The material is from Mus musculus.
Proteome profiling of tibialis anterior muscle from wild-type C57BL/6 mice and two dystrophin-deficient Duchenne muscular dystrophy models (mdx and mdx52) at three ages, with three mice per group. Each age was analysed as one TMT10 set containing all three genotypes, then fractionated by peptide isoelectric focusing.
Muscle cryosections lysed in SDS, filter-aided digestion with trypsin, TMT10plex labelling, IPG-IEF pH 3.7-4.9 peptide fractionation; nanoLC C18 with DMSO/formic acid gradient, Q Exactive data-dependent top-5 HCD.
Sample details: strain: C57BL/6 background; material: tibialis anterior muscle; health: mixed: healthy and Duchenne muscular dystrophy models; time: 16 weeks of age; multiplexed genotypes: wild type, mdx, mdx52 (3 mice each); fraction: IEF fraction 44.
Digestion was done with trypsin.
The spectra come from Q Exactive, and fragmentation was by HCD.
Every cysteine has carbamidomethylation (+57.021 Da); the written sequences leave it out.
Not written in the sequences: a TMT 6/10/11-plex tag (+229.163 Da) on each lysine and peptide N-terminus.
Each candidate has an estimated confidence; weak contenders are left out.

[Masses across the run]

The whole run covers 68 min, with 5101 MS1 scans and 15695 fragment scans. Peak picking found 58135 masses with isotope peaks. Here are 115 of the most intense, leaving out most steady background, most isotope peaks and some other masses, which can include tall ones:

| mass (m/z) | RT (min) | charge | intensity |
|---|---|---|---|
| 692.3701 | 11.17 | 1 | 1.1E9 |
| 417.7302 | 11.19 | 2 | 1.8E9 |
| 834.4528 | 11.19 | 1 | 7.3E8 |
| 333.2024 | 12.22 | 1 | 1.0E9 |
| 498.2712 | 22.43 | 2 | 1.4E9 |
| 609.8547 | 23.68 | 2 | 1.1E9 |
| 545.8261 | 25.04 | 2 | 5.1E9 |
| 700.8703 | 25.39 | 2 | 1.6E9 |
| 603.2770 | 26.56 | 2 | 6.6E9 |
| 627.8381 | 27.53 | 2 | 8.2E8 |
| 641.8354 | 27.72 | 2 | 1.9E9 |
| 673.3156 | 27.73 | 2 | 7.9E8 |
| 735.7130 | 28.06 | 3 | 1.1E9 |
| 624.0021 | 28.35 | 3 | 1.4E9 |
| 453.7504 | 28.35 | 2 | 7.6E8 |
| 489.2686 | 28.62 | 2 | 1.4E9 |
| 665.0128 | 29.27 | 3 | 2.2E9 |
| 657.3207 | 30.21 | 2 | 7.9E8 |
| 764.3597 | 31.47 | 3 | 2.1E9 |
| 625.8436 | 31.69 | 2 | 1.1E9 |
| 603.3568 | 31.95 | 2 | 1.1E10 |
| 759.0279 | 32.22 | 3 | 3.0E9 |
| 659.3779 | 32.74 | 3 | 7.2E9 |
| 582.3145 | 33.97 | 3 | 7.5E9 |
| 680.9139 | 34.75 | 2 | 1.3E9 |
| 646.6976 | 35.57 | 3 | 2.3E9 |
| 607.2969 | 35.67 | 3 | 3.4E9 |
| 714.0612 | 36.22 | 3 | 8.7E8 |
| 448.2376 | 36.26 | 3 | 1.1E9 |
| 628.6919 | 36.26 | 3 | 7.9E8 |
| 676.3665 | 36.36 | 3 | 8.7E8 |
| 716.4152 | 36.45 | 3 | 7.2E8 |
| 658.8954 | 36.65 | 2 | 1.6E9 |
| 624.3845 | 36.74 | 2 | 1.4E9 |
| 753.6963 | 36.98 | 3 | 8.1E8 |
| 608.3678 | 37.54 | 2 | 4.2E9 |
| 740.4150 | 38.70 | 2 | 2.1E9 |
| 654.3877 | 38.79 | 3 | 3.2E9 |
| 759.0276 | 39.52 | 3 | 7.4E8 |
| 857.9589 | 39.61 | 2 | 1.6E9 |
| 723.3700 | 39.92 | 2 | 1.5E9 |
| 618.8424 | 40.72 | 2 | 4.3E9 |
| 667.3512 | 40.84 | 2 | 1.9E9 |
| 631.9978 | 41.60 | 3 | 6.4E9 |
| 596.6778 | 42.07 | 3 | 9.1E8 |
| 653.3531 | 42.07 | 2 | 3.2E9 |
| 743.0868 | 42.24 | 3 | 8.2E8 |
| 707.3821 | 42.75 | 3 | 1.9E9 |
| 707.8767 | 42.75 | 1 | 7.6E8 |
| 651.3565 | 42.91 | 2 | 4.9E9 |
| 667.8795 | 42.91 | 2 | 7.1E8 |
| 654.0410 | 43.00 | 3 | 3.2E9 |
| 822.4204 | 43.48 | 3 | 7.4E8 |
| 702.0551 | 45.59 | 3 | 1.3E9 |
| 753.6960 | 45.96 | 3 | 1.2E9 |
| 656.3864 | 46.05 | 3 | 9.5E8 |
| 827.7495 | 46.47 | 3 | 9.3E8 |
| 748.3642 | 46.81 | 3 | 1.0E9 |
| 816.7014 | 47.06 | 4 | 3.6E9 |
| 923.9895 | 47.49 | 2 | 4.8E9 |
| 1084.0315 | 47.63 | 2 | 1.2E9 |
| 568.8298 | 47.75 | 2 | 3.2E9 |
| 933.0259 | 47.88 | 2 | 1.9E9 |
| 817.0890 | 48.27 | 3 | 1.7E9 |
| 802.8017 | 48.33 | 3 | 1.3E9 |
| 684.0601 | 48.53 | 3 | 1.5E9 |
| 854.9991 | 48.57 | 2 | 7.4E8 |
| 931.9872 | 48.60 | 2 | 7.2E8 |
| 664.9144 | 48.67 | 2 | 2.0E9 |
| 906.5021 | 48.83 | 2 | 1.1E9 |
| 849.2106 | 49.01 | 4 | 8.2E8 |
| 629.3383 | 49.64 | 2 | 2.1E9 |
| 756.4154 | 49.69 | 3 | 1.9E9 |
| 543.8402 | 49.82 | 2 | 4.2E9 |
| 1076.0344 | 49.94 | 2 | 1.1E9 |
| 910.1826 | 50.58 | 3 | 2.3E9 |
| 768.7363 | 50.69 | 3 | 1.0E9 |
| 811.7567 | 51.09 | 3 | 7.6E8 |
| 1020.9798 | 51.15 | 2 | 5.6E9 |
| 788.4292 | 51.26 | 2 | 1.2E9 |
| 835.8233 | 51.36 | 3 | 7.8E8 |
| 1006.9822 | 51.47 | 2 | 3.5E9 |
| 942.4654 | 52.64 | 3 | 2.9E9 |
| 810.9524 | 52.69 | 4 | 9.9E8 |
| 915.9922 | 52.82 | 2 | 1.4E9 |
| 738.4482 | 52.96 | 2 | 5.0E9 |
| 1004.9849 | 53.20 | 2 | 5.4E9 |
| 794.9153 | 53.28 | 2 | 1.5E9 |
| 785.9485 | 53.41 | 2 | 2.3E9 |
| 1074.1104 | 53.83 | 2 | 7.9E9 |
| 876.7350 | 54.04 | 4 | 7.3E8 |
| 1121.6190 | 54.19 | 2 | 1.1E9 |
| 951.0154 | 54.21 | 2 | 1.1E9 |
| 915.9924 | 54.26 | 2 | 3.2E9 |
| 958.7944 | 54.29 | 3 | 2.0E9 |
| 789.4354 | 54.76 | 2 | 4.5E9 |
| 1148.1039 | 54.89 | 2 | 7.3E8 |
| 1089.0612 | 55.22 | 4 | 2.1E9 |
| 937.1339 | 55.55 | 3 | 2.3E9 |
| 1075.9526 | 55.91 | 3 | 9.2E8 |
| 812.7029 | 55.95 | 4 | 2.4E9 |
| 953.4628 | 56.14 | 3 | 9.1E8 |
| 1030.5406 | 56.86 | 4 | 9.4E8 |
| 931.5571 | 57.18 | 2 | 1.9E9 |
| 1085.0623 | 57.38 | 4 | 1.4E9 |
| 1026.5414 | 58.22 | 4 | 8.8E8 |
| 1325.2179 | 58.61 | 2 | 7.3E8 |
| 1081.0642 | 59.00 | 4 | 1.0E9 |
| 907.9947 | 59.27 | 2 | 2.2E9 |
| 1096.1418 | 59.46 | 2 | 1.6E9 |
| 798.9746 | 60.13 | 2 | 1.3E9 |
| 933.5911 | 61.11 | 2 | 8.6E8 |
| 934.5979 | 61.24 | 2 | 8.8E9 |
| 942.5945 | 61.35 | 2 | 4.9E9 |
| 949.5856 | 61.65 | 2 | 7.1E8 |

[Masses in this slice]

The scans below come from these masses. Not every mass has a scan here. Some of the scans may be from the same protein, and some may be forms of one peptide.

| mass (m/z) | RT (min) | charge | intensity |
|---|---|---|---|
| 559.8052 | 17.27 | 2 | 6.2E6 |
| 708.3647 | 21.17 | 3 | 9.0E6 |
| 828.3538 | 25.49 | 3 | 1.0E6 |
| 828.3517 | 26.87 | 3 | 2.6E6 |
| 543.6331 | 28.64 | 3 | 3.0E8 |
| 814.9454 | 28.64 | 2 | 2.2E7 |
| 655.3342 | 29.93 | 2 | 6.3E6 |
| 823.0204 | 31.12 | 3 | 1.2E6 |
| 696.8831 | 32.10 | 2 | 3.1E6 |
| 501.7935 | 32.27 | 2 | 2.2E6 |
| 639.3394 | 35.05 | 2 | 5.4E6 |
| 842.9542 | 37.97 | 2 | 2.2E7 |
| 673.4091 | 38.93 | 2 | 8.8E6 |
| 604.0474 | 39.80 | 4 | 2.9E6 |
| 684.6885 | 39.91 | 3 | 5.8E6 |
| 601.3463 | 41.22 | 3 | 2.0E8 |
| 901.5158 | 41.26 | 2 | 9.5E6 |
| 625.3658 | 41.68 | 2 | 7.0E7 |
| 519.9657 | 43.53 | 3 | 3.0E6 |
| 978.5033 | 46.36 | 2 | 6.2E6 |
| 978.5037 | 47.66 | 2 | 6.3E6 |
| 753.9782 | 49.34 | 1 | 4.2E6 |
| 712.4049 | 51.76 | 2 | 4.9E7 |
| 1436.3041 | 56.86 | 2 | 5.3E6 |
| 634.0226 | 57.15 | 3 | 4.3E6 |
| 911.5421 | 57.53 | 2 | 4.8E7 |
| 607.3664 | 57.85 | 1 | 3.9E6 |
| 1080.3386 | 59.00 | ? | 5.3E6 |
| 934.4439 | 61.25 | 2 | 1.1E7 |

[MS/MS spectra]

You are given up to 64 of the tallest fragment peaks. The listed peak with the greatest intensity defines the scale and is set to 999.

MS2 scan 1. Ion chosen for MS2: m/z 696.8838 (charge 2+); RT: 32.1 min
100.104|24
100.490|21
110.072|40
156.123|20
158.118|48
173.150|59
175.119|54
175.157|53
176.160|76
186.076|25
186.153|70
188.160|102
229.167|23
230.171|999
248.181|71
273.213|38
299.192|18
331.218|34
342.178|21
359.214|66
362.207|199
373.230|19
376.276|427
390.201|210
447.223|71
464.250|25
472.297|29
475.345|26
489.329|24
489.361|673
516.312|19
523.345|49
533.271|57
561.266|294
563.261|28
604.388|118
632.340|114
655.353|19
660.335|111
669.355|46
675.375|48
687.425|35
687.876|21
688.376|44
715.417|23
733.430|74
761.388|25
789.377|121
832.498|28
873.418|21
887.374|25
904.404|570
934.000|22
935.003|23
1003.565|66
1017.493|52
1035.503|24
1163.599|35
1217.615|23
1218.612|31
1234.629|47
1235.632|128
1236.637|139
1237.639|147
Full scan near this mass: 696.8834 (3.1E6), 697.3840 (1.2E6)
Candidate: CGNVEDIK
How sure: 99%
Not ruled out: nothing close
From: NFX1-type zinc finger-containing protein 1 (Znfx1, Q8R151)
Peak annotations: 230.171 [cleaved tag], 362.207 [a1], 376.276 [y1], 390.201 [b1], 447.223 [b2], 489.361 [y2], 533.271 [a3], 561.266 [b3], 604.388 [y3], 632.340 [a4], 660.335 [b4], 687.876 [precursor-18(2+)], 688.376 [precursor-17(2+)], 715.417 [y4-18], 733.430 [y4], 789.377 [b5], 832.498 [y5], 887.374 [b6-17], 904.404 [b6], 1003.565 [y7], 1017.493 [b7]

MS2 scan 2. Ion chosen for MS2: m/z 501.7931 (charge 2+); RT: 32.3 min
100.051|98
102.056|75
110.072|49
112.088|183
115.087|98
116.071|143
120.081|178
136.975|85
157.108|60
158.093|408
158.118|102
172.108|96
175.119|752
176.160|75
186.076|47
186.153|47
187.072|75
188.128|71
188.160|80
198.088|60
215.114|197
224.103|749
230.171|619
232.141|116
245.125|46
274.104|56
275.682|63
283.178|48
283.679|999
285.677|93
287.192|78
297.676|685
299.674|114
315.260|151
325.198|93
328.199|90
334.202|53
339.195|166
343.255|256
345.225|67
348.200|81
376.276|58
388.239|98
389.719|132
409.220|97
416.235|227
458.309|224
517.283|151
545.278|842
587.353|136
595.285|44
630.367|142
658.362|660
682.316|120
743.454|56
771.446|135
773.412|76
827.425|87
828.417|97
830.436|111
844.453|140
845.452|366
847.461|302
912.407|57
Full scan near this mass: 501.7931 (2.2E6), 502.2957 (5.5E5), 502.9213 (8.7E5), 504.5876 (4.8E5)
Candidate: GEELLGR
How sure: 70%
Not ruled out: GEELIGR (confidence 25%)
Mass alone cannot separate the I and L versions.
From: ATP synthase F(1) complex subunit alpha, mitochondrial (Atp5f1a, Q03265) (or a close relative)
Peak annotations (best match): 102.056 [imm(E)], 112.088 [imm(R-17)], 157.108 [y1-18], 158.093 [y1-17], 175.119 [y1], 215.114 [y2-17], 230.171 [cleaved tag], 232.141 [y2], 287.192 [b1], 328.199 [y3-17], 345.225 [y3], 388.239 [a2], 416.235 [b2], 458.309 [y4], 517.283 [a3], 545.278 [b3], 587.353 [y5], 630.367 [a4], 658.362 [b4], 743.454 [a5], 771.446 [b5]

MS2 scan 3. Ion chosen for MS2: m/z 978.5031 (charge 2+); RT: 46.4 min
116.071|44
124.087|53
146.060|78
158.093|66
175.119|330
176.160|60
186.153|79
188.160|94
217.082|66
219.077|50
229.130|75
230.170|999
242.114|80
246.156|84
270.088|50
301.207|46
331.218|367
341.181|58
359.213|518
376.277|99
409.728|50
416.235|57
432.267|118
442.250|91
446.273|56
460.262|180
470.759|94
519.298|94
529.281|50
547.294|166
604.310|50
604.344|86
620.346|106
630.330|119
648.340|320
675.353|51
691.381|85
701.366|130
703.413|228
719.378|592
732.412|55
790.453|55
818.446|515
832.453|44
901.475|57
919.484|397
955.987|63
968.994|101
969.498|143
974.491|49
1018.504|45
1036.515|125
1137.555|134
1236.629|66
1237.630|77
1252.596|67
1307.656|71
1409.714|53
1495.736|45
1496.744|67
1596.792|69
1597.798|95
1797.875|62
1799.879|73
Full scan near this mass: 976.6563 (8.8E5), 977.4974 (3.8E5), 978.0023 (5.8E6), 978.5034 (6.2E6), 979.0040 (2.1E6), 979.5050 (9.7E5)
Candidate: ETAAAPGPGWAAEGERR isolated at M+1
How sure: 50%
Not ruled out: ARSYIETETESRER (confidence 15%); none of these (confidence 35%)
The evidence is split between these peptides.
From: Fibrosin (Fbrs, A0A1N9PTV1), if the peptide is right
Peak annotations (best match): 158.093 [y1-17], 175.119 [y1], 230.170 [cleaved tag], 331.218 [y2], 359.213 [b1], 432.267 [a2], 442.250 [b2-18], 460.262 [b2], 968.994 [precursor-18(2+)], 969.498 [precursor-17(2+)], 974.491 [y8], 1495.736 [b14], 1496.744 [b14 M+1], 1596.792 [y16], 1597.798 [y16 M+1]

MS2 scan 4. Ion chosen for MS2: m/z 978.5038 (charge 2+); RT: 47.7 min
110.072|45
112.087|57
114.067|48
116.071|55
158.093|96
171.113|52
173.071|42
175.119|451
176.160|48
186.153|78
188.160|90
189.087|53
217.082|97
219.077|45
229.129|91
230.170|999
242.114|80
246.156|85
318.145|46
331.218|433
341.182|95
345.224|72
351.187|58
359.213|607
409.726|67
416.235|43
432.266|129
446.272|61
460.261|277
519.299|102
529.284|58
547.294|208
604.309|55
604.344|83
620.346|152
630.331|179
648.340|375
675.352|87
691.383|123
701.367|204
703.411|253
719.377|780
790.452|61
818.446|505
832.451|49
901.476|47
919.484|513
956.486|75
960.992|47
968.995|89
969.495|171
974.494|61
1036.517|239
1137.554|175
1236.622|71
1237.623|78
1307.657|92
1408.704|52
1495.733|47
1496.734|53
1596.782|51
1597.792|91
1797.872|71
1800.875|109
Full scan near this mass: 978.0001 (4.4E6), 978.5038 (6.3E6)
Candidate: ETAAAPGPGWAAEGERR isolated at M+1
How sure: 50%
Not ruled out: none of these (confidence 50%)
From: Fibrosin (Fbrs, A0A1N9PTV1), if the peptide is right
Peak annotations: 112.087 [imm(R-17)], 158.093 [y1-17], 175.119 [y1], 230.170 [cleaved tag], 331.218 [y2], 359.213 [b1], 432.266 [a2], 460.261 [b2], 956.486 [y8-18], 968.995 [precursor-18(2+)], 969.495 [precursor-17(2+)], 974.494 [y8], 1495.733 [b14], 1496.734 [b14 M+1], 1596.782 [y16], 1597.792 [y16 M+1]

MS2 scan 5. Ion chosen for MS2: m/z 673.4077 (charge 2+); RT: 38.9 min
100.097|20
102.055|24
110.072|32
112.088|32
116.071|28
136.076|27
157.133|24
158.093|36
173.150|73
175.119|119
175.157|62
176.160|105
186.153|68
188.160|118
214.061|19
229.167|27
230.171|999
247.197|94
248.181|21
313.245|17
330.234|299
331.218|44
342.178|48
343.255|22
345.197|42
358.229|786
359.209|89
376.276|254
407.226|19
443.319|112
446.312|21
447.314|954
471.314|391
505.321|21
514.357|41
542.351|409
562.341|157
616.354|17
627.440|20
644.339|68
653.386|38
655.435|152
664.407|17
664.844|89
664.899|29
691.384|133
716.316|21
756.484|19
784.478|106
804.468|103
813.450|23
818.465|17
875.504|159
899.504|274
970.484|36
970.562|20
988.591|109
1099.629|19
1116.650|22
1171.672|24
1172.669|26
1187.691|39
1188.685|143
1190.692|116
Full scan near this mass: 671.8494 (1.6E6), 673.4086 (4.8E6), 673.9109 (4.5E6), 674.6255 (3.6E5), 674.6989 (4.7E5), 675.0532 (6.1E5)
Candidate: QLALEDAK
How sure: 99%
Not ruled out: nothing close
From: La-related protein 1 (Larp1, Q6ZQ58)
Peak annotations: 102.055 [imm(E)], 230.171 [cleaved tag], 330.234 [a1], 358.229 [b1], 376.276 [y1], 443.319 [a2], 447.314 [y2], 471.314 [b2], 514.357 [a3], 542.351 [b3], 562.341 [y3], 627.440 [a4], 655.435 [b4], 664.407 [precursor-18(2+)], 664.899 [precursor-17(2+)], 691.384 [y4], 756.484 [a5], 784.478 [b5], 804.468 [y5], 875.504 [y6], 899.504 [b6], 988.591 [y7]

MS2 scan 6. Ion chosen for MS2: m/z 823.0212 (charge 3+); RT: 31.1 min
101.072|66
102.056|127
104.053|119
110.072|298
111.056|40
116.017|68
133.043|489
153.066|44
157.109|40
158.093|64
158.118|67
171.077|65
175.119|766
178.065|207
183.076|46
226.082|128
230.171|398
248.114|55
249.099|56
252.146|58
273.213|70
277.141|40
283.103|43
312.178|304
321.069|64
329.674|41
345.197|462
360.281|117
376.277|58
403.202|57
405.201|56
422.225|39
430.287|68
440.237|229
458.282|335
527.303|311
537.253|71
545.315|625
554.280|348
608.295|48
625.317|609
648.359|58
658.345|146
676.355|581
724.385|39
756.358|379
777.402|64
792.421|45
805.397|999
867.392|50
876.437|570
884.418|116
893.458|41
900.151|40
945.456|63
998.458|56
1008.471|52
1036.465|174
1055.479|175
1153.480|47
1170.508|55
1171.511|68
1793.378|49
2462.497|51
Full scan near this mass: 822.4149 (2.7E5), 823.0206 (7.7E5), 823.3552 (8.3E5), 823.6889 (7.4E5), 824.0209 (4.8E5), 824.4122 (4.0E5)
Candidate: DISMEACCTDGNQMANQHR
How sure: 99%
Not ruled out: nothing close
From: Fibulin-1 (Fbln1, Q08879)
Peak annotations: 101.072 [imm(Q)], 102.056 [imm(E)], 104.053 [imm(M)], 110.072 [imm(H)], 133.043 [imm(C(cam))], 157.109 [y1-18], 158.093 [y1-17], 175.119 [y1], 230.171 [cleaved tag], 312.178 [y2], 321.069 [internal CC], 345.197 [b1], 422.225 [y3-18], 430.287 [a2], 440.237 [y3], 458.282 [b2], 527.303 [b3-18], 537.253 [y4-17], 545.315 [b3], 554.280 [y4], 608.295 [y5-17], 625.317 [y5], 648.359 [a4], 658.345 [b4-18], 676.355 [b4], 756.358 [y6], 777.402 [a5], 805.397 [b5], 867.392 [y7-17], 876.437 [b6], 884.418 [y7], 998.458 [y8], 1008.471 [a7], 1036.465 [b7], 1055.479 [y9], 1153.480 [y10-17], 1170.508 [y10], 1171.511 [y10 M+1]

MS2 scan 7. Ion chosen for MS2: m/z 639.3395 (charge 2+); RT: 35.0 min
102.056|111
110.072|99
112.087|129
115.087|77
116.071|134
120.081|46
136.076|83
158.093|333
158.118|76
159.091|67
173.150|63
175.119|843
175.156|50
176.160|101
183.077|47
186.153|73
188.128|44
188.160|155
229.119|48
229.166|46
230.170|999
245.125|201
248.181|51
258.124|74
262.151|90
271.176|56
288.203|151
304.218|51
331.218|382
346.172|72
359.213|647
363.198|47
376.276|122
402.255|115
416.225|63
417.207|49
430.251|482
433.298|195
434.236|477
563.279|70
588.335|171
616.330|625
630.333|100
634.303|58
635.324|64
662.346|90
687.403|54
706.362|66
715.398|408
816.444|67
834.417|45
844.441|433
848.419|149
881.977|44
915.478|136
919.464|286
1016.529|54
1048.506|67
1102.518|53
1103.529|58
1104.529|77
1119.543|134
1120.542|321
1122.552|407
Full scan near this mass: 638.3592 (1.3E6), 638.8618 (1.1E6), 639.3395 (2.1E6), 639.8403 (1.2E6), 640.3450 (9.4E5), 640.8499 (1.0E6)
Candidate: EAWVEATSR
How sure: 99%
Not ruled out: nothing close
From: DNA topoisomerase 3-beta-1 (Top3b, Q9Z321)
Peak annotations: 102.056 [imm(E)], 112.087 [imm(R-17)], 158.093 [y1-17], 159.091 [imm(W)], 175.119 [y1], 229.119 [internal VE], 230.170 [cleaved tag], 245.125 [y2-17], 258.124 [internal AW], 262.151 [y2], 331.218 [a1], 346.172 [y3-17], 359.213 [b1], 363.198 [y3], 402.255 [a2], 416.225 [y4-18], 417.207 [y4-17], 430.251 [b2], 434.236 [y4], 563.279 [y5], 588.335 [a3], 616.330 [b3], 630.333 [precursor-18(2+)], 662.346 [y6], 687.403 [a4], 715.398 [b4], 816.444 [a5], 844.441 [b5], 848.419 [y7], 915.478 [b6], 919.464 [y8], 1016.529 [b7]

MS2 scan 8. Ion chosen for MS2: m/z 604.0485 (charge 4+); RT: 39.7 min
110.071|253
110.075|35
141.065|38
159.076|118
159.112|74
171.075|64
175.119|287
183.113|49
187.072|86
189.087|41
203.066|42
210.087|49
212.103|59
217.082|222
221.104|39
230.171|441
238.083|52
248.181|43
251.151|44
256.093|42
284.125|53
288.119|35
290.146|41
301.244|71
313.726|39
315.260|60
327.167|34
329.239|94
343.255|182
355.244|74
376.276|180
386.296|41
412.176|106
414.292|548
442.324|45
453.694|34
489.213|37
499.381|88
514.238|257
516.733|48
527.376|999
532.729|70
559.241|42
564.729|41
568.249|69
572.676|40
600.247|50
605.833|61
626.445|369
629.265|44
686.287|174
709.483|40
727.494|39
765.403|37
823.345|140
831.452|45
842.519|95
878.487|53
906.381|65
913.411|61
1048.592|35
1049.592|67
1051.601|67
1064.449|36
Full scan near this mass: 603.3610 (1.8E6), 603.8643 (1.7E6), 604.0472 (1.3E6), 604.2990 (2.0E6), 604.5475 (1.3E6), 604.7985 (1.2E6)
Candidate: LALVTDADSVASAM[+15.9949]HGDSHDR
How sure: 99%
Not ruled out: nothing close
From: Isoform 2 of Mechanosensitive cation channel TMEM63B (Tmem63b, Q3TWI9-2)
Peak annotations: 110.071 [imm(H)], 141.065 [internal AS-18], 159.076 [internal AS], 175.119 [y1], 187.072 [internal DA], 189.087 [internal TD-28], 203.066 [internal DS], 217.082 [internal TD], 230.171 [cleaved tag], 288.119 [internal TDA], 290.146 [y2], 315.260 [a1], 343.255 [b1], 386.296 [a2], 412.176 [y7(2+)], 414.292 [b2], 499.381 [a3], 514.238 [y4], 527.376 [b3], 532.729 [y10-64(2+)], 564.729 [y10(2+)], 568.249 [y11-64(2+)], 600.247 [y11(2+)], 626.445 [b4], 629.265 [y5], 686.287 [y6], 709.483 [b5-18], 727.494 [b5], 823.345 [y7], 842.519 [b6], 906.381 [y8-64], 1064.449 [y10-64]

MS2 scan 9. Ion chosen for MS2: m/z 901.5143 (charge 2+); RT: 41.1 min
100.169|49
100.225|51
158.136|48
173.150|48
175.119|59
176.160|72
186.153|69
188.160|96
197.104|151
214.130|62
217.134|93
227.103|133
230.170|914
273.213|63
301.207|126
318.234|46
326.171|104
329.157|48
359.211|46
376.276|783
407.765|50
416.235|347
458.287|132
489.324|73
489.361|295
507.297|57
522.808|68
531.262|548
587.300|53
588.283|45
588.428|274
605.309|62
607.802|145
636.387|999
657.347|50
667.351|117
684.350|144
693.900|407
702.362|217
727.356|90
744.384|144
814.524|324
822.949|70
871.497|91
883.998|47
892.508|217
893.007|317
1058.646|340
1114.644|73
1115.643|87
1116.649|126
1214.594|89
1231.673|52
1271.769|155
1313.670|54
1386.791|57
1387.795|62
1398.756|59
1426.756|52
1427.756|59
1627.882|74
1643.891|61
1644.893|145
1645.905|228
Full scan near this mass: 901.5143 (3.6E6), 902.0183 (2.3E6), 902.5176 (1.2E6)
Candidate: ADDGRPFPQ[+0.9840]VIK
How sure: 98%
Not ruled out: nothing close
From: Fructose-bisphosphate aldolase A (Aldoa, P05064)
Peak annotations: 214.130 [internal GR], 227.103 [internal PQ[+0.9840]], 230.170 [cleaved tag], 273.213 [a1], 301.207 [b1], 326.171 [internal PQ[+0.9840]V], 329.157 [internal DGR], 376.276 [y1], 416.235 [b2], 489.361 [y2], 531.262 [b3], 588.283 [b4], 588.428 [y3], 607.802 [b9(2+)], 636.387 [y9(2+)], 693.900 [y10(2+)], 727.356 [b5-17], 744.384 [b5], 814.524 [y5], 892.508 [precursor-18(2+)], 893.007 [precursor-17(2+)], 1058.646 [y7], 1214.594 [b9], 1271.769 [y9], 1313.670 [b10], 1386.791 [y10], 1387.795 [y10 M+1], 1398.756 [a11], 1426.756 [b11], 1427.756 [b11 M+1]

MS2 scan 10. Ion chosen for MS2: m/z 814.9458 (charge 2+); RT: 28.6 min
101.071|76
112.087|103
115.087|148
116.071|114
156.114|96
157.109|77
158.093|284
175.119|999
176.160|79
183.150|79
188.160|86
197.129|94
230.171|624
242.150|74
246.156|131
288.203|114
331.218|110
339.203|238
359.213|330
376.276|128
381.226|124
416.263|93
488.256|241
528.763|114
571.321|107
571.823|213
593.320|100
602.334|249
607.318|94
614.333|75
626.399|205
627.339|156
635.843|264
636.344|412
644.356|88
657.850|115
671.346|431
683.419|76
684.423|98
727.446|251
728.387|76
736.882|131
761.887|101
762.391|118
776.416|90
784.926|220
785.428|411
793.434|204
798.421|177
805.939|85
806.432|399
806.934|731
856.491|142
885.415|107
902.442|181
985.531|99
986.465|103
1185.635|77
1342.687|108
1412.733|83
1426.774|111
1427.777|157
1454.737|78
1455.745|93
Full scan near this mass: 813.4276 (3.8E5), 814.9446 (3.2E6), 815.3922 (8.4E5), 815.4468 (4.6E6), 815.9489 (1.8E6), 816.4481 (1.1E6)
Candidate: EEREETPIQLR
How sure: 99%
Not ruled out: nothing close
From: Telethonin (Tcap, O70548)
Peak annotations: 101.071 [imm(Q)], 112.087 [imm(R-17)], 157.109 [y1-18], 158.093 [y1-17], 175.119 [y1], 230.171 [cleaved tag], 242.150 [internal IQ], 288.203 [y2], 331.218 [a1], 339.203 [internal PIQ], 359.213 [b1], 416.263 [y3], 488.256 [b2], 571.321 [y9(2+)], 607.318 [b8(2+)], 626.399 [y5], 635.843 [y10(2+)], 636.344 [y10(2+) M+1], 644.356 [b3], 671.346 [b9(2+)], 727.446 [y6], 805.939 [precursor-18(2+)], 806.432 [precursor-17(2+)], 806.934 [precursor-17(2+) M+1], 856.491 [y7], 885.415 [b5-17], 902.442 [b5], 985.531 [y8], 986.465 [b6-17]

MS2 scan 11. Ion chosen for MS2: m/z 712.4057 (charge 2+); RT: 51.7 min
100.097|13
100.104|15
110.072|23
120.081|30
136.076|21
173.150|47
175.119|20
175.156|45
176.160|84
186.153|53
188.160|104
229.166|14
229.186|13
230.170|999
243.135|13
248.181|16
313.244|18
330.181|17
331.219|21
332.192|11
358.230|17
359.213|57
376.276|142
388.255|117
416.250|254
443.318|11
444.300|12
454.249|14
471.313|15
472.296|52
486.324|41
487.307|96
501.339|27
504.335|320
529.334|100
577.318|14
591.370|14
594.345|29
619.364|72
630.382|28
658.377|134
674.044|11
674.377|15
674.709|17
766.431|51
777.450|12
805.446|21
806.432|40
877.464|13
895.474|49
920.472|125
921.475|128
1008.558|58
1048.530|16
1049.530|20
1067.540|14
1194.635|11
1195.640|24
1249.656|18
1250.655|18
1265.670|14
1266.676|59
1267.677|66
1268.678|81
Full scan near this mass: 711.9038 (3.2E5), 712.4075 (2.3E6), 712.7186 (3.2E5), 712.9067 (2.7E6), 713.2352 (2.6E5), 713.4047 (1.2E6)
Candidate: WLEFDQK
How sure: 99%
Not ruled out: nothing close
From: Kelch-like protein 31 (Klhl31, Q8BWA5)
Peak annotations: 120.081 [imm(F)], 230.170 [cleaved tag], 243.135 [internal LE], 376.276 [y1], 388.255 [a1], 416.250 [b1], 486.324 [y2-18], 487.307 [y2-17], 501.339 [a2], 504.335 [y2], 529.334 [b2], 619.364 [y3], 630.382 [a3], 658.377 [b3], 766.431 [y4], 777.450 [a4], 805.446 [b4], 877.464 [y5-18], 895.474 [y5], 920.472 [b5], 921.475 [b5 M+1], 1008.558 [y6], 1048.530 [b6], 1049.530 [b6 M+1]

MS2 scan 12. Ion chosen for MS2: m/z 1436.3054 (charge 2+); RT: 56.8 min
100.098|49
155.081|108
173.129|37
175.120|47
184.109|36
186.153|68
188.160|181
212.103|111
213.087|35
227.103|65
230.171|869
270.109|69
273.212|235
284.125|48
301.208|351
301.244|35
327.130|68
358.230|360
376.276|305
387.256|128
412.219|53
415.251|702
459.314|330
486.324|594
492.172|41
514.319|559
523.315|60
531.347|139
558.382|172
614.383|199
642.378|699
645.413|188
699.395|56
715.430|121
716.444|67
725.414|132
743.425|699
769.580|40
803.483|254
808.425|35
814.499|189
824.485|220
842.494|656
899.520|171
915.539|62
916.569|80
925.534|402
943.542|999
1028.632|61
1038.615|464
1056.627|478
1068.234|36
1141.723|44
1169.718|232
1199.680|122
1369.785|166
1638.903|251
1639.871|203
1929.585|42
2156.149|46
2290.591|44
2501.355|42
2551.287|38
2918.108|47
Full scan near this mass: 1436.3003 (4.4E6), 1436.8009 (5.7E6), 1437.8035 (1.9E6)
Candidate: AGGVQTVTLIPGDGIGPEISASVM[+15.9949]K
How sure: 95%
Not ruled out: nothing close
From: Isocitrate dehydrogenase [NAD] subunit alpha, mitochondrial (Idh3a, Q9D6R2)
Peak annotations: 155.081 [internal PG], 227.103 [internal PE], 230.171 [cleaved tag], 270.109 [internal PGD], 273.212 [a1], 284.125 [internal GPE], 301.208 [b1], 327.130 [internal PGDG], 358.230 [b2], 376.276 [y1], 387.256 [a3], 415.251 [b3], 459.314 [y2-64], 486.324 [a4], 514.319 [b4], 523.315 [y2], 558.382 [y3-64], 614.383 [a5], 642.378 [b5], 645.413 [y4-64], 715.430 [a6], 725.414 [b6-18], 743.425 [b6], 803.483 [y6-64], 814.499 [a7], 824.485 [b7-18], 842.494 [b7], 916.569 [y7-64], 925.534 [b8-18], 943.542 [b8], 1028.632 [a9], 1038.615 [b9-18], 1056.627 [b9], 1141.723 [a10], 1169.718 [b10], 1199.680 [y10-64], 1369.785 [y12-64], 1638.903 [y15-64]

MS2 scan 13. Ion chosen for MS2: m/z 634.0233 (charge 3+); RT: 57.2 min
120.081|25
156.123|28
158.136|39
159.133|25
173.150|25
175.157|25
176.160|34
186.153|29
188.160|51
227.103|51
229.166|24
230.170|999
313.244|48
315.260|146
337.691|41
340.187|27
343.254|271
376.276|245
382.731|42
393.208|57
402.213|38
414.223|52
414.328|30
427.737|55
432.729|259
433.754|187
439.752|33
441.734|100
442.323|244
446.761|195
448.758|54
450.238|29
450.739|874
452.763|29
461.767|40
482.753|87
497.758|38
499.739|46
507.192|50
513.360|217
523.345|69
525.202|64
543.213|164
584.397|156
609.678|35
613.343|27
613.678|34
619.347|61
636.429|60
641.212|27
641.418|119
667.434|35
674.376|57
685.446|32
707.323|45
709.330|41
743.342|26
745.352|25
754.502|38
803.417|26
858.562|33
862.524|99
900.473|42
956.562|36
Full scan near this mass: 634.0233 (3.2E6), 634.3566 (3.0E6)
Candidate: IVAATLSDPELFK plus a calcium ion in place of two protons (+37.947 Da), site not determined
How sure: 90%
Not ruled out: nothing close
From: Aspartate aminotransferase, cytoplasmic (Got1, P05201)
Peak annotations: 120.081 [imm(F)], 230.170 [cleaved tag], 315.260 [a1], 343.254 [b1], 376.276 [y1], 393.208 [y4-18(2+)], 402.213 [y4(2+)], 414.328 [a2], 441.734 [y5-18(2+)], 442.323 [b2], 450.739 [y5(2+)], 499.739 [y6-17(2+)], 513.360 [b3], 523.345 [y2], 525.202 [internal PE[+37.9469]LF], 584.397 [b4], 636.429 [y3], 667.434 [b5-18], 685.446 [b5], 803.417 [y4], 900.473 [y5]

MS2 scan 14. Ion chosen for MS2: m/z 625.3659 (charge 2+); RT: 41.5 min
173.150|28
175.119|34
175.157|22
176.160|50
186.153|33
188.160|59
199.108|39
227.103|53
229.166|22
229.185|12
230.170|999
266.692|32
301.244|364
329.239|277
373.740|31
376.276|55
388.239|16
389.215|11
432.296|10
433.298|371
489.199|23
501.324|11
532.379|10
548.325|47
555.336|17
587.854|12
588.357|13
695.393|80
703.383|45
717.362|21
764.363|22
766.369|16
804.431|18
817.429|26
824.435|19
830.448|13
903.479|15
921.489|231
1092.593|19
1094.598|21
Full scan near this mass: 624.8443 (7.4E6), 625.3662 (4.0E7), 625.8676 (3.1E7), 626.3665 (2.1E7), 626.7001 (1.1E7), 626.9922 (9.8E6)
Candidate: VPEFDGK
How sure: 99%
Not ruled out: nothing close
From: [Pyruvate dehydrogenase [acetyl-transferring]]-phosphatase 1, mitochondrial (Pdp1, Q3UV70)
Peak annotations: 199.108 [internal PE-28], 227.103 [internal PE], 230.170 [cleaved tag], 301.244 [a1], 329.239 [b1], 376.276 [y1], 433.298 [y2], 489.199 [internal PEFD], 548.325 [y3], 555.336 [b3], 695.393 [y4], 817.429 [b5], 824.435 [y5], 903.479 [y6-18], 921.489 [y6]

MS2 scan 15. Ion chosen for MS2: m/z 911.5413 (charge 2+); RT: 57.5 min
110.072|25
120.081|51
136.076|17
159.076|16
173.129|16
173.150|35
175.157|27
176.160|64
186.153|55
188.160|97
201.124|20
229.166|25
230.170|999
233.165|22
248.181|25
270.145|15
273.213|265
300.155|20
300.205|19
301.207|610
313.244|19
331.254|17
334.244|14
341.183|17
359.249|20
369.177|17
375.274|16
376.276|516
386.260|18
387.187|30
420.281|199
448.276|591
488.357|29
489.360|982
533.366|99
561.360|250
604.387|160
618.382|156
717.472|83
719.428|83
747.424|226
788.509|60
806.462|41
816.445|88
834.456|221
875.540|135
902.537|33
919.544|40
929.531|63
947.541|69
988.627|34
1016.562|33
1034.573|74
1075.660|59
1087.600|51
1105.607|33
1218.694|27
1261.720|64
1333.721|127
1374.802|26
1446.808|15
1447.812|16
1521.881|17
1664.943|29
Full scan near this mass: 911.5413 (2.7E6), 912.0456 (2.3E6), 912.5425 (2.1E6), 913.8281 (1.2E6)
Candidate: AFLGESISALDIK
How sure: 99%
Not ruled out: nothing close
From: Collagen alpha-6(VI) chain (Col6a6, Q8C6K9)
Peak annotations: 120.081 [imm(F)], 159.076 [internal SA], 173.129 [internal SI-28], 201.124 [internal SI], 230.170 [cleaved tag], 273.213 [a1], 300.155 [internal LGE], 301.207 [b1], 359.249 [y1-17], 376.276 [y1], 387.187 [internal LGES], 420.281 [a2], 448.276 [b2], 489.360 [y2], 533.366 [a3], 561.360 [b3], 604.387 [y3], 618.382 [b4], 717.472 [y4], 719.428 [a5], 747.424 [b5], 788.509 [y5], 806.462 [a6], 816.445 [b6-18], 834.456 [b6], 875.540 [y6], 902.537 [precursor-18(2+)], 919.544 [a7], 929.531 [b7-18], 947.541 [b7], 988.627 [y7], 1016.562 [b8-18], 1034.573 [b8], 1075.660 [y8], 1087.600 [b9-18], 1105.607 [b9], 1218.694 [b10], 1261.720 [y10], 1333.721 [b11], 1374.802 [y11], 1446.808 [b12], 1447.812 [b12 M+1], 1521.881 [y12]

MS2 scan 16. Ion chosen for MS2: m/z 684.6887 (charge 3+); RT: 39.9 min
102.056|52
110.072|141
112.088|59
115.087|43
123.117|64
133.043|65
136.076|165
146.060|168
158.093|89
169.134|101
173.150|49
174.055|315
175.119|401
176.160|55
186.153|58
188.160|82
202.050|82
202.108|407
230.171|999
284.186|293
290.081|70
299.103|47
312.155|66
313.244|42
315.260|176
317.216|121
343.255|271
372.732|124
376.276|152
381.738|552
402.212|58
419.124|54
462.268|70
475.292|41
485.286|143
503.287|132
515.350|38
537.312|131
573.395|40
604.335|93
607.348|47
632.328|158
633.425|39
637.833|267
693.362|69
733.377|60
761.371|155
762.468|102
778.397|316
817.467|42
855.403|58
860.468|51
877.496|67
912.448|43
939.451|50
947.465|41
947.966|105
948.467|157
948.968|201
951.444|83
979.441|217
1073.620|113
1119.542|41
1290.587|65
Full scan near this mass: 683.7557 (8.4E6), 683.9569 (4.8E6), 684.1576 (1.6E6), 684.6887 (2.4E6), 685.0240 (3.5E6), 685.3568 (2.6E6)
Candidate: LCEEW[+31.9898]PVDETKR
How sure: 90%
Not ruled out: nothing close
From: Ubiquinol-cytochrome c reductase complex assembly factor 2 (Uqcc2, Q9CQY6)
Peak annotations: 102.056 [imm(E)], 112.088 [imm(R-17)], 133.043 [imm(C(cam))], 158.093 [y1-17], 175.119 [y1], 230.171 [cleaved tag], 312.155 [internal PVD], 315.260 [a1], 317.216 [y3(2+)], 343.255 [b1], 372.732 [y4-18(2+)], 381.738 [y4(2+)], 419.124 [internal CEE], 475.292 [a2], 503.287 [b2], 515.350 [y2-17], 537.312 [y7(2+)], 604.335 [a3], 632.328 [b3], 633.425 [y3], 637.833 [y8-17(2+)], 733.377 [a4], 761.371 [b4], 762.468 [y4], 855.403 [y11(2+)], 860.468 [y5-17], 877.496 [y5], 951.444 [a5], 979.441 [b5], 1073.620 [y7], 1290.587 [b8]

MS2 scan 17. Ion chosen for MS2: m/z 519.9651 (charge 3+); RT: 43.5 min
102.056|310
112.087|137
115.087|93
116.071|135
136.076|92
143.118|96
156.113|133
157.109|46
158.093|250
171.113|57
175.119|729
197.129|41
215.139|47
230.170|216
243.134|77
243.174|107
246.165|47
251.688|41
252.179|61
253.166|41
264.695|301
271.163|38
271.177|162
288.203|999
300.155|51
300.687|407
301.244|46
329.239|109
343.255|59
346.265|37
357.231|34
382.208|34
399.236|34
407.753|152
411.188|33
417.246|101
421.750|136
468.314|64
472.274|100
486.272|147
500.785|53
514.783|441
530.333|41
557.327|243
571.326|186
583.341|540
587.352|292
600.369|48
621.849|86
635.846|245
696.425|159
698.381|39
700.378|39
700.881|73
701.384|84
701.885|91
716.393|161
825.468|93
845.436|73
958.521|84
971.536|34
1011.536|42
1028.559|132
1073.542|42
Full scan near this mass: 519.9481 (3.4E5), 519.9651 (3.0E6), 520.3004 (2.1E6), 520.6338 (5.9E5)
Candidate: VRDLEEGLELR
How sure: 99%
Not ruled out: nothing close
From: Peroxisomal ATPase PEX6 (Pex6, Q99LC9)
Peak annotations: 102.056 [imm(E)], 112.087 [imm(R-17)], 143.118 [internal GL-28], 157.109 [y1-18], 158.093 [y1-17], 171.113 [internal GL], 175.119 [y1], 215.139 [internal LE-28], 230.170 [cleaved tag], 243.134 [internal LE], 243.174 [b2(2+)], 271.177 [y2-17], 288.203 [y2], 300.155 [internal EGL], 300.687 [b3(2+)], 301.244 [a1], 329.239 [b1], 357.231 [b4(2+)], 399.236 [y3-18], 417.246 [y3], 421.750 [b5(2+)], 468.314 [b2-17], 486.272 [b6(2+)], 514.783 [b7(2+)], 530.333 [y4], 571.326 [b8(2+)], 583.341 [b3-17], 587.352 [y5], 600.369 [b3], 635.846 [b9(2+)], 696.425 [b4-17], 698.381 [y6-18], 716.393 [y6], 825.468 [b5-17], 845.436 [y7], 958.521 [y8], 971.536 [b6], 1011.536 [b7-17], 1028.559 [b7], 1073.542 [y9]

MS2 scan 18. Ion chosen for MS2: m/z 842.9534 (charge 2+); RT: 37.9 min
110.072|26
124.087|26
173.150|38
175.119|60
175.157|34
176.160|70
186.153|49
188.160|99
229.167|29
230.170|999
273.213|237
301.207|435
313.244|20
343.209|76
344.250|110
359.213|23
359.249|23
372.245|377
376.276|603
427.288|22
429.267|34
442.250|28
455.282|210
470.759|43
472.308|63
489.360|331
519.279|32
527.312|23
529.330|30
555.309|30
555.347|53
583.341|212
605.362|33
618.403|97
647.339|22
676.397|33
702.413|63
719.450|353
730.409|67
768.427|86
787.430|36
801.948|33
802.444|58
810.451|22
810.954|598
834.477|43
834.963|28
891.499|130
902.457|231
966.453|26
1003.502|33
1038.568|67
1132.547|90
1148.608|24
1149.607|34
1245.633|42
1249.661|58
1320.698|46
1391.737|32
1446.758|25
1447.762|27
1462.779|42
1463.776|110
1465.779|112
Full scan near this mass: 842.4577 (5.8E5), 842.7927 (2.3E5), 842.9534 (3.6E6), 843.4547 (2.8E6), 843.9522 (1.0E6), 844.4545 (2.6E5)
Candidate: AAM[+15.9949]QFGDTEIK
How sure: 99%
Not ruled out: nothing close
From: Heat shock 70 kDa protein 12B (Hspa12b, Q9CZJ2)
Peak annotations: 230.170 [cleaved tag], 273.213 [a1], 301.207 [b1], 344.250 [a2], 359.249 [y1-17], 372.245 [b2], 376.276 [y1], 455.282 [b3-64], 489.360 [y2], 519.279 [b3], 583.341 [b4-64], 618.403 [y3], 647.339 [b4], 719.450 [y4], 730.409 [b5-64], 787.430 [b6-64], 810.954 [precursor-64(2+)], 834.477 [y5], 891.499 [y6], 902.457 [b7-64], 966.453 [b7], 1003.502 [b8-64], 1038.568 [y7], 1132.547 [b9-64], 1148.608 [y8-18], 1149.607 [y8-17], 1245.633 [b10-64], 1249.661 [y9-64], 1320.698 [y10-64]

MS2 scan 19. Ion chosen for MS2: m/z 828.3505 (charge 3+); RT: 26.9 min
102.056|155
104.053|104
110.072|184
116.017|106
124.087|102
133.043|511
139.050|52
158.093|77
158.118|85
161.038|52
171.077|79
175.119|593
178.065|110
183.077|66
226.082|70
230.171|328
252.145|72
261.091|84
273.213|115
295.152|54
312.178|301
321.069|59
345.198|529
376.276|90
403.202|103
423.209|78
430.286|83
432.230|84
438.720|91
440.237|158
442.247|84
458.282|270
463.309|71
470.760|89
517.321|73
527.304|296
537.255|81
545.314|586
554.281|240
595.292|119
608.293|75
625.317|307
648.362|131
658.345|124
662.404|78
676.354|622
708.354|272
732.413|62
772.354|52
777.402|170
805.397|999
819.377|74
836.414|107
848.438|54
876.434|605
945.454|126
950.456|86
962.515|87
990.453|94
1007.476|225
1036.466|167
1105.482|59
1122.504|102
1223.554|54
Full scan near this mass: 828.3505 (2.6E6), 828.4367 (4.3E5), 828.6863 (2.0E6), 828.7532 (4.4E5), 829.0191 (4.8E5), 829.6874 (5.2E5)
Compared with scan 6, the neutral mass is about 15.99 Da heavier. The peaks in common include scan 6's b5, b6, b7, y1, y2, y3, y4 and y5. Moved by the same mass: scan 6's y6 to 772.354.
Candidate: DISMEACCTDGNQM[+15.9949]ANQHR
How sure: 99%
Not ruled out: nothing close
From: Fibulin-1 (Fbln1, Q08879)
Peak annotations: 102.056 [imm(E)], 104.053 [imm(M)], 110.072 [imm(H)], 133.043 [imm(C(cam))], 158.093 [y1-17], 175.119 [y1], 230.171 [cleaved tag], 261.091 [internal ME], 295.152 [y2-17], 312.178 [y2], 321.069 [internal CC], 345.198 [b1], 423.209 [y3-17], 430.286 [a2], 440.237 [y3], 458.282 [b2], 517.321 [a3], 527.304 [b3-18], 537.255 [y4-17], 545.314 [b3], 554.281 [y4], 608.293 [y5-17], 625.317 [y5], 648.362 [a4], 658.345 [b4-18], 676.354 [b4], 708.354 [y6-64], 772.354 [y6], 777.402 [a5], 805.397 [b5], 836.414 [y7-64], 848.438 [a6], 876.434 [b6], 950.456 [y8-64], 1007.476 [y9-64], 1036.466 [b7], 1122.504 [y10-64], 1223.554 [y11-64]

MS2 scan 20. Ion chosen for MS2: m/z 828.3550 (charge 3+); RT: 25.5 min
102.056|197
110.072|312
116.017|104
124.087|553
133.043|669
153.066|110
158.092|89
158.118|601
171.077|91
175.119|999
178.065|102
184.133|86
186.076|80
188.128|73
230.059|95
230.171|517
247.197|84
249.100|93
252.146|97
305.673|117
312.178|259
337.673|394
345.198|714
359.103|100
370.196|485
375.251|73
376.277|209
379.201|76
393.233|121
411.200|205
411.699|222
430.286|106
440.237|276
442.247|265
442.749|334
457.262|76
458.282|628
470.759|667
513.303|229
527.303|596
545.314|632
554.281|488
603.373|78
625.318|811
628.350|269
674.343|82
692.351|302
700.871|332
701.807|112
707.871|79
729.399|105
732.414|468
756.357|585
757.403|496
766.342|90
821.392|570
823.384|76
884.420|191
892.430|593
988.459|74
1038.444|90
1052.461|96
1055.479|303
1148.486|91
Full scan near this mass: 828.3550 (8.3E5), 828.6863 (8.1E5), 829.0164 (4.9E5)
Same precursor as scan 19. A modification may sit on another residue here, which would move the fragments between the two sites. The peaks in common include scan 19's b1, b2, b3, y1, y2, y3, y4 and y5.
Candidate: DISM[+15.9949]EACCTDGNQMANQHR
How sure: 99%
Not ruled out: nothing close
From: Fibulin-1 (Fbln1, Q08879)
Peak annotations: 102.056 [imm(E)], 110.072 [imm(H)], 133.043 [imm(C(cam))], 158.092 [y1-17], 175.119 [y1], 230.171 [cleaved tag], 312.178 [y2], 345.198 [b1], 430.286 [a2], 440.237 [y3], 458.282 [b2], 527.303 [b3-18], 545.314 [b3], 554.281 [y4], 625.318 [y5], 628.350 [b4-64], 674.343 [b4-18], 692.351 [b4], 756.357 [y6], 821.392 [b5], 884.420 [y7], 892.430 [b6], 988.459 [b7-64], 1052.461 [b7], 1055.479 [y9], 1148.486 [b8-64]

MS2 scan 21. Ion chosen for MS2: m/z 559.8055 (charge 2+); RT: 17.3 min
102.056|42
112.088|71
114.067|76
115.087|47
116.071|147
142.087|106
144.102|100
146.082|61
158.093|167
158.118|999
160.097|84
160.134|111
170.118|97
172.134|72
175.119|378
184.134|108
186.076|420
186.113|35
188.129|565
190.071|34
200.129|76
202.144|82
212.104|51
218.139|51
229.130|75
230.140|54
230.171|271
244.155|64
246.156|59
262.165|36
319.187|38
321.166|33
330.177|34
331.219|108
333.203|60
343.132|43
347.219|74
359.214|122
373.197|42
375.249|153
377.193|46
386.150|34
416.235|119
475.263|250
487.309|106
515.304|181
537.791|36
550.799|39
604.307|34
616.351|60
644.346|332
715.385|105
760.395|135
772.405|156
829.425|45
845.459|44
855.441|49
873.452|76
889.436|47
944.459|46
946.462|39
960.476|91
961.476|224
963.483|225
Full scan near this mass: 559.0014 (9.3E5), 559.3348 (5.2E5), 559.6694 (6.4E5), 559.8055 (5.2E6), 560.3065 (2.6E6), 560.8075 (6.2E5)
Candidate: EGVEAGTAR
How sure: 99%
Not ruled out: nothing close
From: Synemin (Synm, Q70IV5)
Peak annotations: 102.056 [imm(E)], 112.088 [imm(R-17)], 158.093 [y1-17], 175.119 [y1], 229.130 [y2-17], 230.171 [cleaved tag], 246.156 [y2], 330.177 [y3-17], 331.219 [a1], 359.214 [b1], 416.235 [b2], 475.263 [y5], 487.309 [a3], 515.304 [b3], 550.799 [precursor-18(2+)], 604.307 [y6], 616.351 [a4], 644.346 [b4], 715.385 [b5], 760.395 [y8], 772.405 [b6], 845.459 [a7], 855.441 [b7-18], 873.452 [b7]

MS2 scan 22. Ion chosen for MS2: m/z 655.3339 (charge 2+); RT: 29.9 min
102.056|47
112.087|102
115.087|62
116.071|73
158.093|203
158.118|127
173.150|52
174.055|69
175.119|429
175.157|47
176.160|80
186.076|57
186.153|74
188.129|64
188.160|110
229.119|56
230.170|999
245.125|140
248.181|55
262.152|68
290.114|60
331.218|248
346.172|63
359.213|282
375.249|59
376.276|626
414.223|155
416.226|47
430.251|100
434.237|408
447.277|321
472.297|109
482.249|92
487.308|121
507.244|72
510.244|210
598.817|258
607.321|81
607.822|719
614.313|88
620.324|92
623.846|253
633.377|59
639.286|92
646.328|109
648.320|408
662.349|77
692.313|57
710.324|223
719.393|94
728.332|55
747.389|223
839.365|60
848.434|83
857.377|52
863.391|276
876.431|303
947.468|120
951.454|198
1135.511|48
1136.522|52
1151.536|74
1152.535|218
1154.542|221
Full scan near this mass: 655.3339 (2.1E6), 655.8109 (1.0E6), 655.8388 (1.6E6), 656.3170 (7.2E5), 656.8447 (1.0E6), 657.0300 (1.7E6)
Compared with scan 7, the neutral mass is about 31.99 Da heavier. Recurring here: scan 7's b1, b2, y1, y2, y4 and y6. Shifted by that mass: scan 7's b3 to 648.320, b4 to 747.389, b5 to 876.431, b6 to 947.468, y8 to 951.454.
Candidate: EAW[+31.9898]VEATSR
How sure: 90%
Not ruled out: nothing close
From: DNA topoisomerase 3-beta-1 (Top3b, Q9Z321)
Peak annotations: 102.056 [imm(E)], 112.087 [imm(R-17)], 158.093 [y1-17], 175.119 [y1], 230.170 [cleaved tag], 245.125 [y2-17], 262.152 [y2], 331.218 [a1], 346.172 [y3-17], 359.213 [b1], 416.226 [y4-18], 430.251 [b2], 434.237 [y4], 620.324 [a3], 646.328 [precursor-18(2+)], 648.320 [b3], 662.349 [y6], 719.393 [a4], 747.389 [b4], 848.434 [a5], 863.391 [y7-17], 876.431 [b5], 947.468 [b6], 951.454 [y8]

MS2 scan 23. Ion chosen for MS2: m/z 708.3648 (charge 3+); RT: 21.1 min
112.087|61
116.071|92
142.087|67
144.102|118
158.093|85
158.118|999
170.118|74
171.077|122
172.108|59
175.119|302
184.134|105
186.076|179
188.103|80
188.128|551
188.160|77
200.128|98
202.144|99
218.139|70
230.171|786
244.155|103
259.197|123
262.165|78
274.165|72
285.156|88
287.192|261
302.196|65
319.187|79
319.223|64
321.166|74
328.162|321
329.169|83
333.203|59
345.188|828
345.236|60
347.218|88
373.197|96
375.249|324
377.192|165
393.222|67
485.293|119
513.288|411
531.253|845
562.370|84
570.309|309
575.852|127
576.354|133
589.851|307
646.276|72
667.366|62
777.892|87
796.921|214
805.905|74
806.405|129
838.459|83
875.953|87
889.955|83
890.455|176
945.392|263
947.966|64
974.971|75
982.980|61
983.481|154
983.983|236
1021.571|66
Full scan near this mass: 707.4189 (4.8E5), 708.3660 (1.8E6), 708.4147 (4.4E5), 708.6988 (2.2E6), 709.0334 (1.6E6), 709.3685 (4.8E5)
Candidate: GPEGPPGKP[+15.9949]GEDGEP[+15.9949]GR
How sure: 70%
Not ruled out: none of these (confidence 30%)
From: Collagen alpha-2(V) chain (Col5a2, Q3U962), if the peptide is right
Peak annotations: 112.087 [imm(R-17)], 158.093 [y1-17], 171.077 [internal P[+15.9949]G], 175.119 [y1], 230.171 [cleaved tag], 259.197 [a1], 287.192 [b1], 328.162 [y3-17], 345.188 [y3], 485.293 [a3], 513.288 [b3], 531.253 [y5], 570.309 [b4], 589.851 [b8(2+)], 646.276 [y6], 667.366 [b5], 796.921 [b12(2+)], 805.905 [y14(2+)], 806.405 [y14(2+) M+1], 889.955 [b14(2+)], 890.455 [b14(2+) M+1], 945.392 [y9]

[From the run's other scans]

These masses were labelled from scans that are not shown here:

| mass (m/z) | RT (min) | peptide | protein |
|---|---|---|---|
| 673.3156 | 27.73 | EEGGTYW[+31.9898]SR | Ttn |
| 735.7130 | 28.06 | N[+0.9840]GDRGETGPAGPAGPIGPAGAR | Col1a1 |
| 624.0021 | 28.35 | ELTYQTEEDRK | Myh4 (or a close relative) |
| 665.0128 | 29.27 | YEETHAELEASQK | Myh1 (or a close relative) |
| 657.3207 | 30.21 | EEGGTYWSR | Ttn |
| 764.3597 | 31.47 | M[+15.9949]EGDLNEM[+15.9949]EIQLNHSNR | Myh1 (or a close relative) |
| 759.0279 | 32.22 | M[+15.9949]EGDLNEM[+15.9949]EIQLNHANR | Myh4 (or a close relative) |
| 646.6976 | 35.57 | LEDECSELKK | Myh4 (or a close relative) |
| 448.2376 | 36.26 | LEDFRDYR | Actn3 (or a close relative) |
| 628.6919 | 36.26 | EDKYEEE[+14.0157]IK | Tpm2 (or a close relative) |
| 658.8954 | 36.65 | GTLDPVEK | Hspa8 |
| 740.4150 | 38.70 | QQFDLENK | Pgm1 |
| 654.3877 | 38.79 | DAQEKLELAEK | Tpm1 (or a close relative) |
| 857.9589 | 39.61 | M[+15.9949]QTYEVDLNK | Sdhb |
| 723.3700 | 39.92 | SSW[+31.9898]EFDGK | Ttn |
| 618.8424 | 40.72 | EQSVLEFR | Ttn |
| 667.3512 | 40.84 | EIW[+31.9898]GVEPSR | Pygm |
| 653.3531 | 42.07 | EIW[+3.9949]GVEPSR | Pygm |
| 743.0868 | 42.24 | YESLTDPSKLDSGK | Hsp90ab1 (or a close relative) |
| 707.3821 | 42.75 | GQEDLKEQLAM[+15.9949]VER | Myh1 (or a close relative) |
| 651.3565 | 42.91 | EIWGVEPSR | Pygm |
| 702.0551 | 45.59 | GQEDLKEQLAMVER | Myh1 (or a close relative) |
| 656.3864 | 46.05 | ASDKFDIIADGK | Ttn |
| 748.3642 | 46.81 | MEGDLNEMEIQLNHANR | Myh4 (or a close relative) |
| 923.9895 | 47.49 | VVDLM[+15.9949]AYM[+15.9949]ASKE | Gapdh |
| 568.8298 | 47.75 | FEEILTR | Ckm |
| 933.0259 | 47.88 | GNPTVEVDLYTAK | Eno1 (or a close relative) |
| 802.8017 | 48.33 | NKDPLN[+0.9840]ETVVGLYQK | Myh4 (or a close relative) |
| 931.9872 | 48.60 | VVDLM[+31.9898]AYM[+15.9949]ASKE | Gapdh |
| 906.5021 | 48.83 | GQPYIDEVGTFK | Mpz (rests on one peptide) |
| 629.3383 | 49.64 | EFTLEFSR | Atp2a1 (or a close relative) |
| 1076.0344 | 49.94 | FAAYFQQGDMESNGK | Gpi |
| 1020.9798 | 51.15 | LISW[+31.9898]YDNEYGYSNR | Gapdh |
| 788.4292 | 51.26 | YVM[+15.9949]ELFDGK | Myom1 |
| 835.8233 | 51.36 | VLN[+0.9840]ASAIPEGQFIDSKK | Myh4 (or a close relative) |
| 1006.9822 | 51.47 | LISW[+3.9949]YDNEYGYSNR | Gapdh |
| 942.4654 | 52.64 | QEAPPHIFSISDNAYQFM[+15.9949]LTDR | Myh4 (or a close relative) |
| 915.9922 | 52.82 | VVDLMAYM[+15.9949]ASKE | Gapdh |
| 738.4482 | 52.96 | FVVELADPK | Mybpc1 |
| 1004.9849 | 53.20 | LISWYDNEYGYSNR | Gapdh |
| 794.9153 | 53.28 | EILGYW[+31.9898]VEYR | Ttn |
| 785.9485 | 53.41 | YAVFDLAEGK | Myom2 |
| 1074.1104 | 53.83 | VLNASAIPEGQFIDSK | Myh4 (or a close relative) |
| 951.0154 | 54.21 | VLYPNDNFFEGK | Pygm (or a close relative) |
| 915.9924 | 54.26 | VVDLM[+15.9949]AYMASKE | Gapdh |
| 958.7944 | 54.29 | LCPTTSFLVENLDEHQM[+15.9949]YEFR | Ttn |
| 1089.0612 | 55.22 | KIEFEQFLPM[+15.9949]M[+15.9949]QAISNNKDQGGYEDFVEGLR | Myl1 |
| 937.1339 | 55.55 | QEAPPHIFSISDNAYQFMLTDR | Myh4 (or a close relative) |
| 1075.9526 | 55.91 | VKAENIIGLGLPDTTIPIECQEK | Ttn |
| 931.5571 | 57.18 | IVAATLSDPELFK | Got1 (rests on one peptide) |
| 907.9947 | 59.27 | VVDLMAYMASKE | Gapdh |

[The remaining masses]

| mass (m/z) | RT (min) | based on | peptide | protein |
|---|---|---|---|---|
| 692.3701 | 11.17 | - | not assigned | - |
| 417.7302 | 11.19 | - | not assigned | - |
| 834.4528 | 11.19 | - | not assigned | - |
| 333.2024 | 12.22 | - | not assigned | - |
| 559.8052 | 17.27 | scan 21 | EGVEAGTAR | Synm |
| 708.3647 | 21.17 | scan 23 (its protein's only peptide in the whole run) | GPEGPPGKP[+15.9949]GEDGEP[+15.9949]GR (uncertain) | Col5a2, if the peptide is right (rests on one peptide) |
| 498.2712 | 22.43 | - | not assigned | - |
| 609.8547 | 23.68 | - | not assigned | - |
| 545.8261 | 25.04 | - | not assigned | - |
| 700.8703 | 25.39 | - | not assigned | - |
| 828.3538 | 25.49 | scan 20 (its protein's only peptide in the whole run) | DISM[+15.9949]EACCTDGNQMANQHR | Fbln1 (rests on one peptide) |
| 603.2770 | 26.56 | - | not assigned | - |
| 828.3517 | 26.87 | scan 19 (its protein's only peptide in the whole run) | DISMEACCTDGNQM[+15.9949]ANQHR | Fbln1 (rests on one peptide) |
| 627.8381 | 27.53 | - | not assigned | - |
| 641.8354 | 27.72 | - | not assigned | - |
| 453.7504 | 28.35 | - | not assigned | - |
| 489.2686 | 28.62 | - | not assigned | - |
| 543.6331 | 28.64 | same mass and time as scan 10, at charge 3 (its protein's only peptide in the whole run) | EEREETPIQLR | Tcap (rests on one peptide) |
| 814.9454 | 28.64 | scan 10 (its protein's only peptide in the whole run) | EEREETPIQLR | Tcap (rests on one peptide) |
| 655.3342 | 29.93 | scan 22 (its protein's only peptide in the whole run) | EAW[+31.9898]VEATSR | Top3b (rests on one peptide) |
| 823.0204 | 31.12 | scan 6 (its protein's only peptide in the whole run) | DISMEACCTDGNQMANQHR | Fbln1 (rests on one peptide) |
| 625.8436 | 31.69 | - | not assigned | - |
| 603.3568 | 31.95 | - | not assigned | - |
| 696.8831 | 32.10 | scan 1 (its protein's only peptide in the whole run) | CGNVEDIK | Znfx1 (rests on one peptide) |
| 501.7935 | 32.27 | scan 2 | GEELLGR (I or L uncertain) | Atp5f1a (or a close relative) |
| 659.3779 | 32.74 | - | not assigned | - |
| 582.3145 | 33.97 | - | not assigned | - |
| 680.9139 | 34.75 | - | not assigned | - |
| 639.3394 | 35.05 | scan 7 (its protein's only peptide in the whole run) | EAWVEATSR | Top3b (rests on one peptide) |
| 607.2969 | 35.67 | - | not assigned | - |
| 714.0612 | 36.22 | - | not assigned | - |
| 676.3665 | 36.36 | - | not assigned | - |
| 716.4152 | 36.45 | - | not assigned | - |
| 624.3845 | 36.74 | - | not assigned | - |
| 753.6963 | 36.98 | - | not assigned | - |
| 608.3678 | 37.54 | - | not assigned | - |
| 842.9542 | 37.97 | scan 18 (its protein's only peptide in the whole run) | AAM[+15.9949]QFGDTEIK | Hspa12b (rests on one peptide) |
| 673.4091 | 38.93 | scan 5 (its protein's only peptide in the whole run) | QLALEDAK | Larp1 (rests on one peptide) |
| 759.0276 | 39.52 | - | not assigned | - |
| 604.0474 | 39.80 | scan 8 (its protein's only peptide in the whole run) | LALVTDADSVASAM[+15.9949]HGDSHDR | Tmem63b (rests on one peptide) |
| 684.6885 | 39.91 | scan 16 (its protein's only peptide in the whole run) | LCEEW[+31.9898]PVDETKR | Uqcc2 (rests on one peptide) |
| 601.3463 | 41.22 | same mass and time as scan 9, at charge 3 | ADDGRPFPQ[+0.9840]VIK | Aldoa |
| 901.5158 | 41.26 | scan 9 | ADDGRPFPQ[+0.9840]VIK | Aldoa |
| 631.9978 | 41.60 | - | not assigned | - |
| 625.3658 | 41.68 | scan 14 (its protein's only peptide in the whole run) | VPEFDGK | Pdp1 (rests on one peptide) |
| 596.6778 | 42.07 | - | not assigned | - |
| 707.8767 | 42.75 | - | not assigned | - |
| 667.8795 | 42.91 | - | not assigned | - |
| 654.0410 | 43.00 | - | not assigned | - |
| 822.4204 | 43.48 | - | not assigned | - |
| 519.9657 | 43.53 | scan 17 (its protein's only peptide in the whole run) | VRDLEEGLELR | Pex6 (rests on one peptide) |
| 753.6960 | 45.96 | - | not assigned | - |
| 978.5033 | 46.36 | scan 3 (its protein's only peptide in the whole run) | ETAAAPGPGWAAEGERR isolated at M+1 (uncertain) | Fbrs, if the peptide is right (rests on one peptide) |
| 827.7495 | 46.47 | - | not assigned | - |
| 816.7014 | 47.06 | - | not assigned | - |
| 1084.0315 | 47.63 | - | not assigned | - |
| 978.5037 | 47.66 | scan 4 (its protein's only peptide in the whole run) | ETAAAPGPGWAAEGERR isolated at M+1 (only a guess) | Fbrs, if the peptide is right (rests on one peptide) |
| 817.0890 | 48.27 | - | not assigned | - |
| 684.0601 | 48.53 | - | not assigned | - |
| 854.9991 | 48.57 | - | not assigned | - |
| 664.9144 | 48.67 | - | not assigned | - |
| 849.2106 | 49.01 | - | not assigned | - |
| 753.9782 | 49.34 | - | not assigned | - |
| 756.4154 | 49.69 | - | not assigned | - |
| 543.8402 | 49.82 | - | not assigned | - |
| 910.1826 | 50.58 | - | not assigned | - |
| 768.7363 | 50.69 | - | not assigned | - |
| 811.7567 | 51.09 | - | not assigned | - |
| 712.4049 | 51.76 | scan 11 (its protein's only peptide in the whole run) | WLEFDQK | Klhl31 (rests on one peptide) |
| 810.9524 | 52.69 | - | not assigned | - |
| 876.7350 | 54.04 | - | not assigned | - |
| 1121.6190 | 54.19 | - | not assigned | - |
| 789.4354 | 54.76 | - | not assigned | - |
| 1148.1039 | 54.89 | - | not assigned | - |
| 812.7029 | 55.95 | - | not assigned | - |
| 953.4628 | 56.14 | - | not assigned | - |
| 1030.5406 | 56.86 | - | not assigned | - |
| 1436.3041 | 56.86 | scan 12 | AGGVQTVTLIPGDGIGPEISASVM[+15.9949]K | Idh3a |
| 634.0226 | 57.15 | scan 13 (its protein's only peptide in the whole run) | IVAATLSDPELFK + a calcium ion in place of two protons (+37.947 Da) (site open) | Got1 (rests on one peptide) |
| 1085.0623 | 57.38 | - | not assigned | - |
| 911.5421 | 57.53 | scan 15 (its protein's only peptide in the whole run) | AFLGESISALDIK | Col6a6 (rests on one peptide) |
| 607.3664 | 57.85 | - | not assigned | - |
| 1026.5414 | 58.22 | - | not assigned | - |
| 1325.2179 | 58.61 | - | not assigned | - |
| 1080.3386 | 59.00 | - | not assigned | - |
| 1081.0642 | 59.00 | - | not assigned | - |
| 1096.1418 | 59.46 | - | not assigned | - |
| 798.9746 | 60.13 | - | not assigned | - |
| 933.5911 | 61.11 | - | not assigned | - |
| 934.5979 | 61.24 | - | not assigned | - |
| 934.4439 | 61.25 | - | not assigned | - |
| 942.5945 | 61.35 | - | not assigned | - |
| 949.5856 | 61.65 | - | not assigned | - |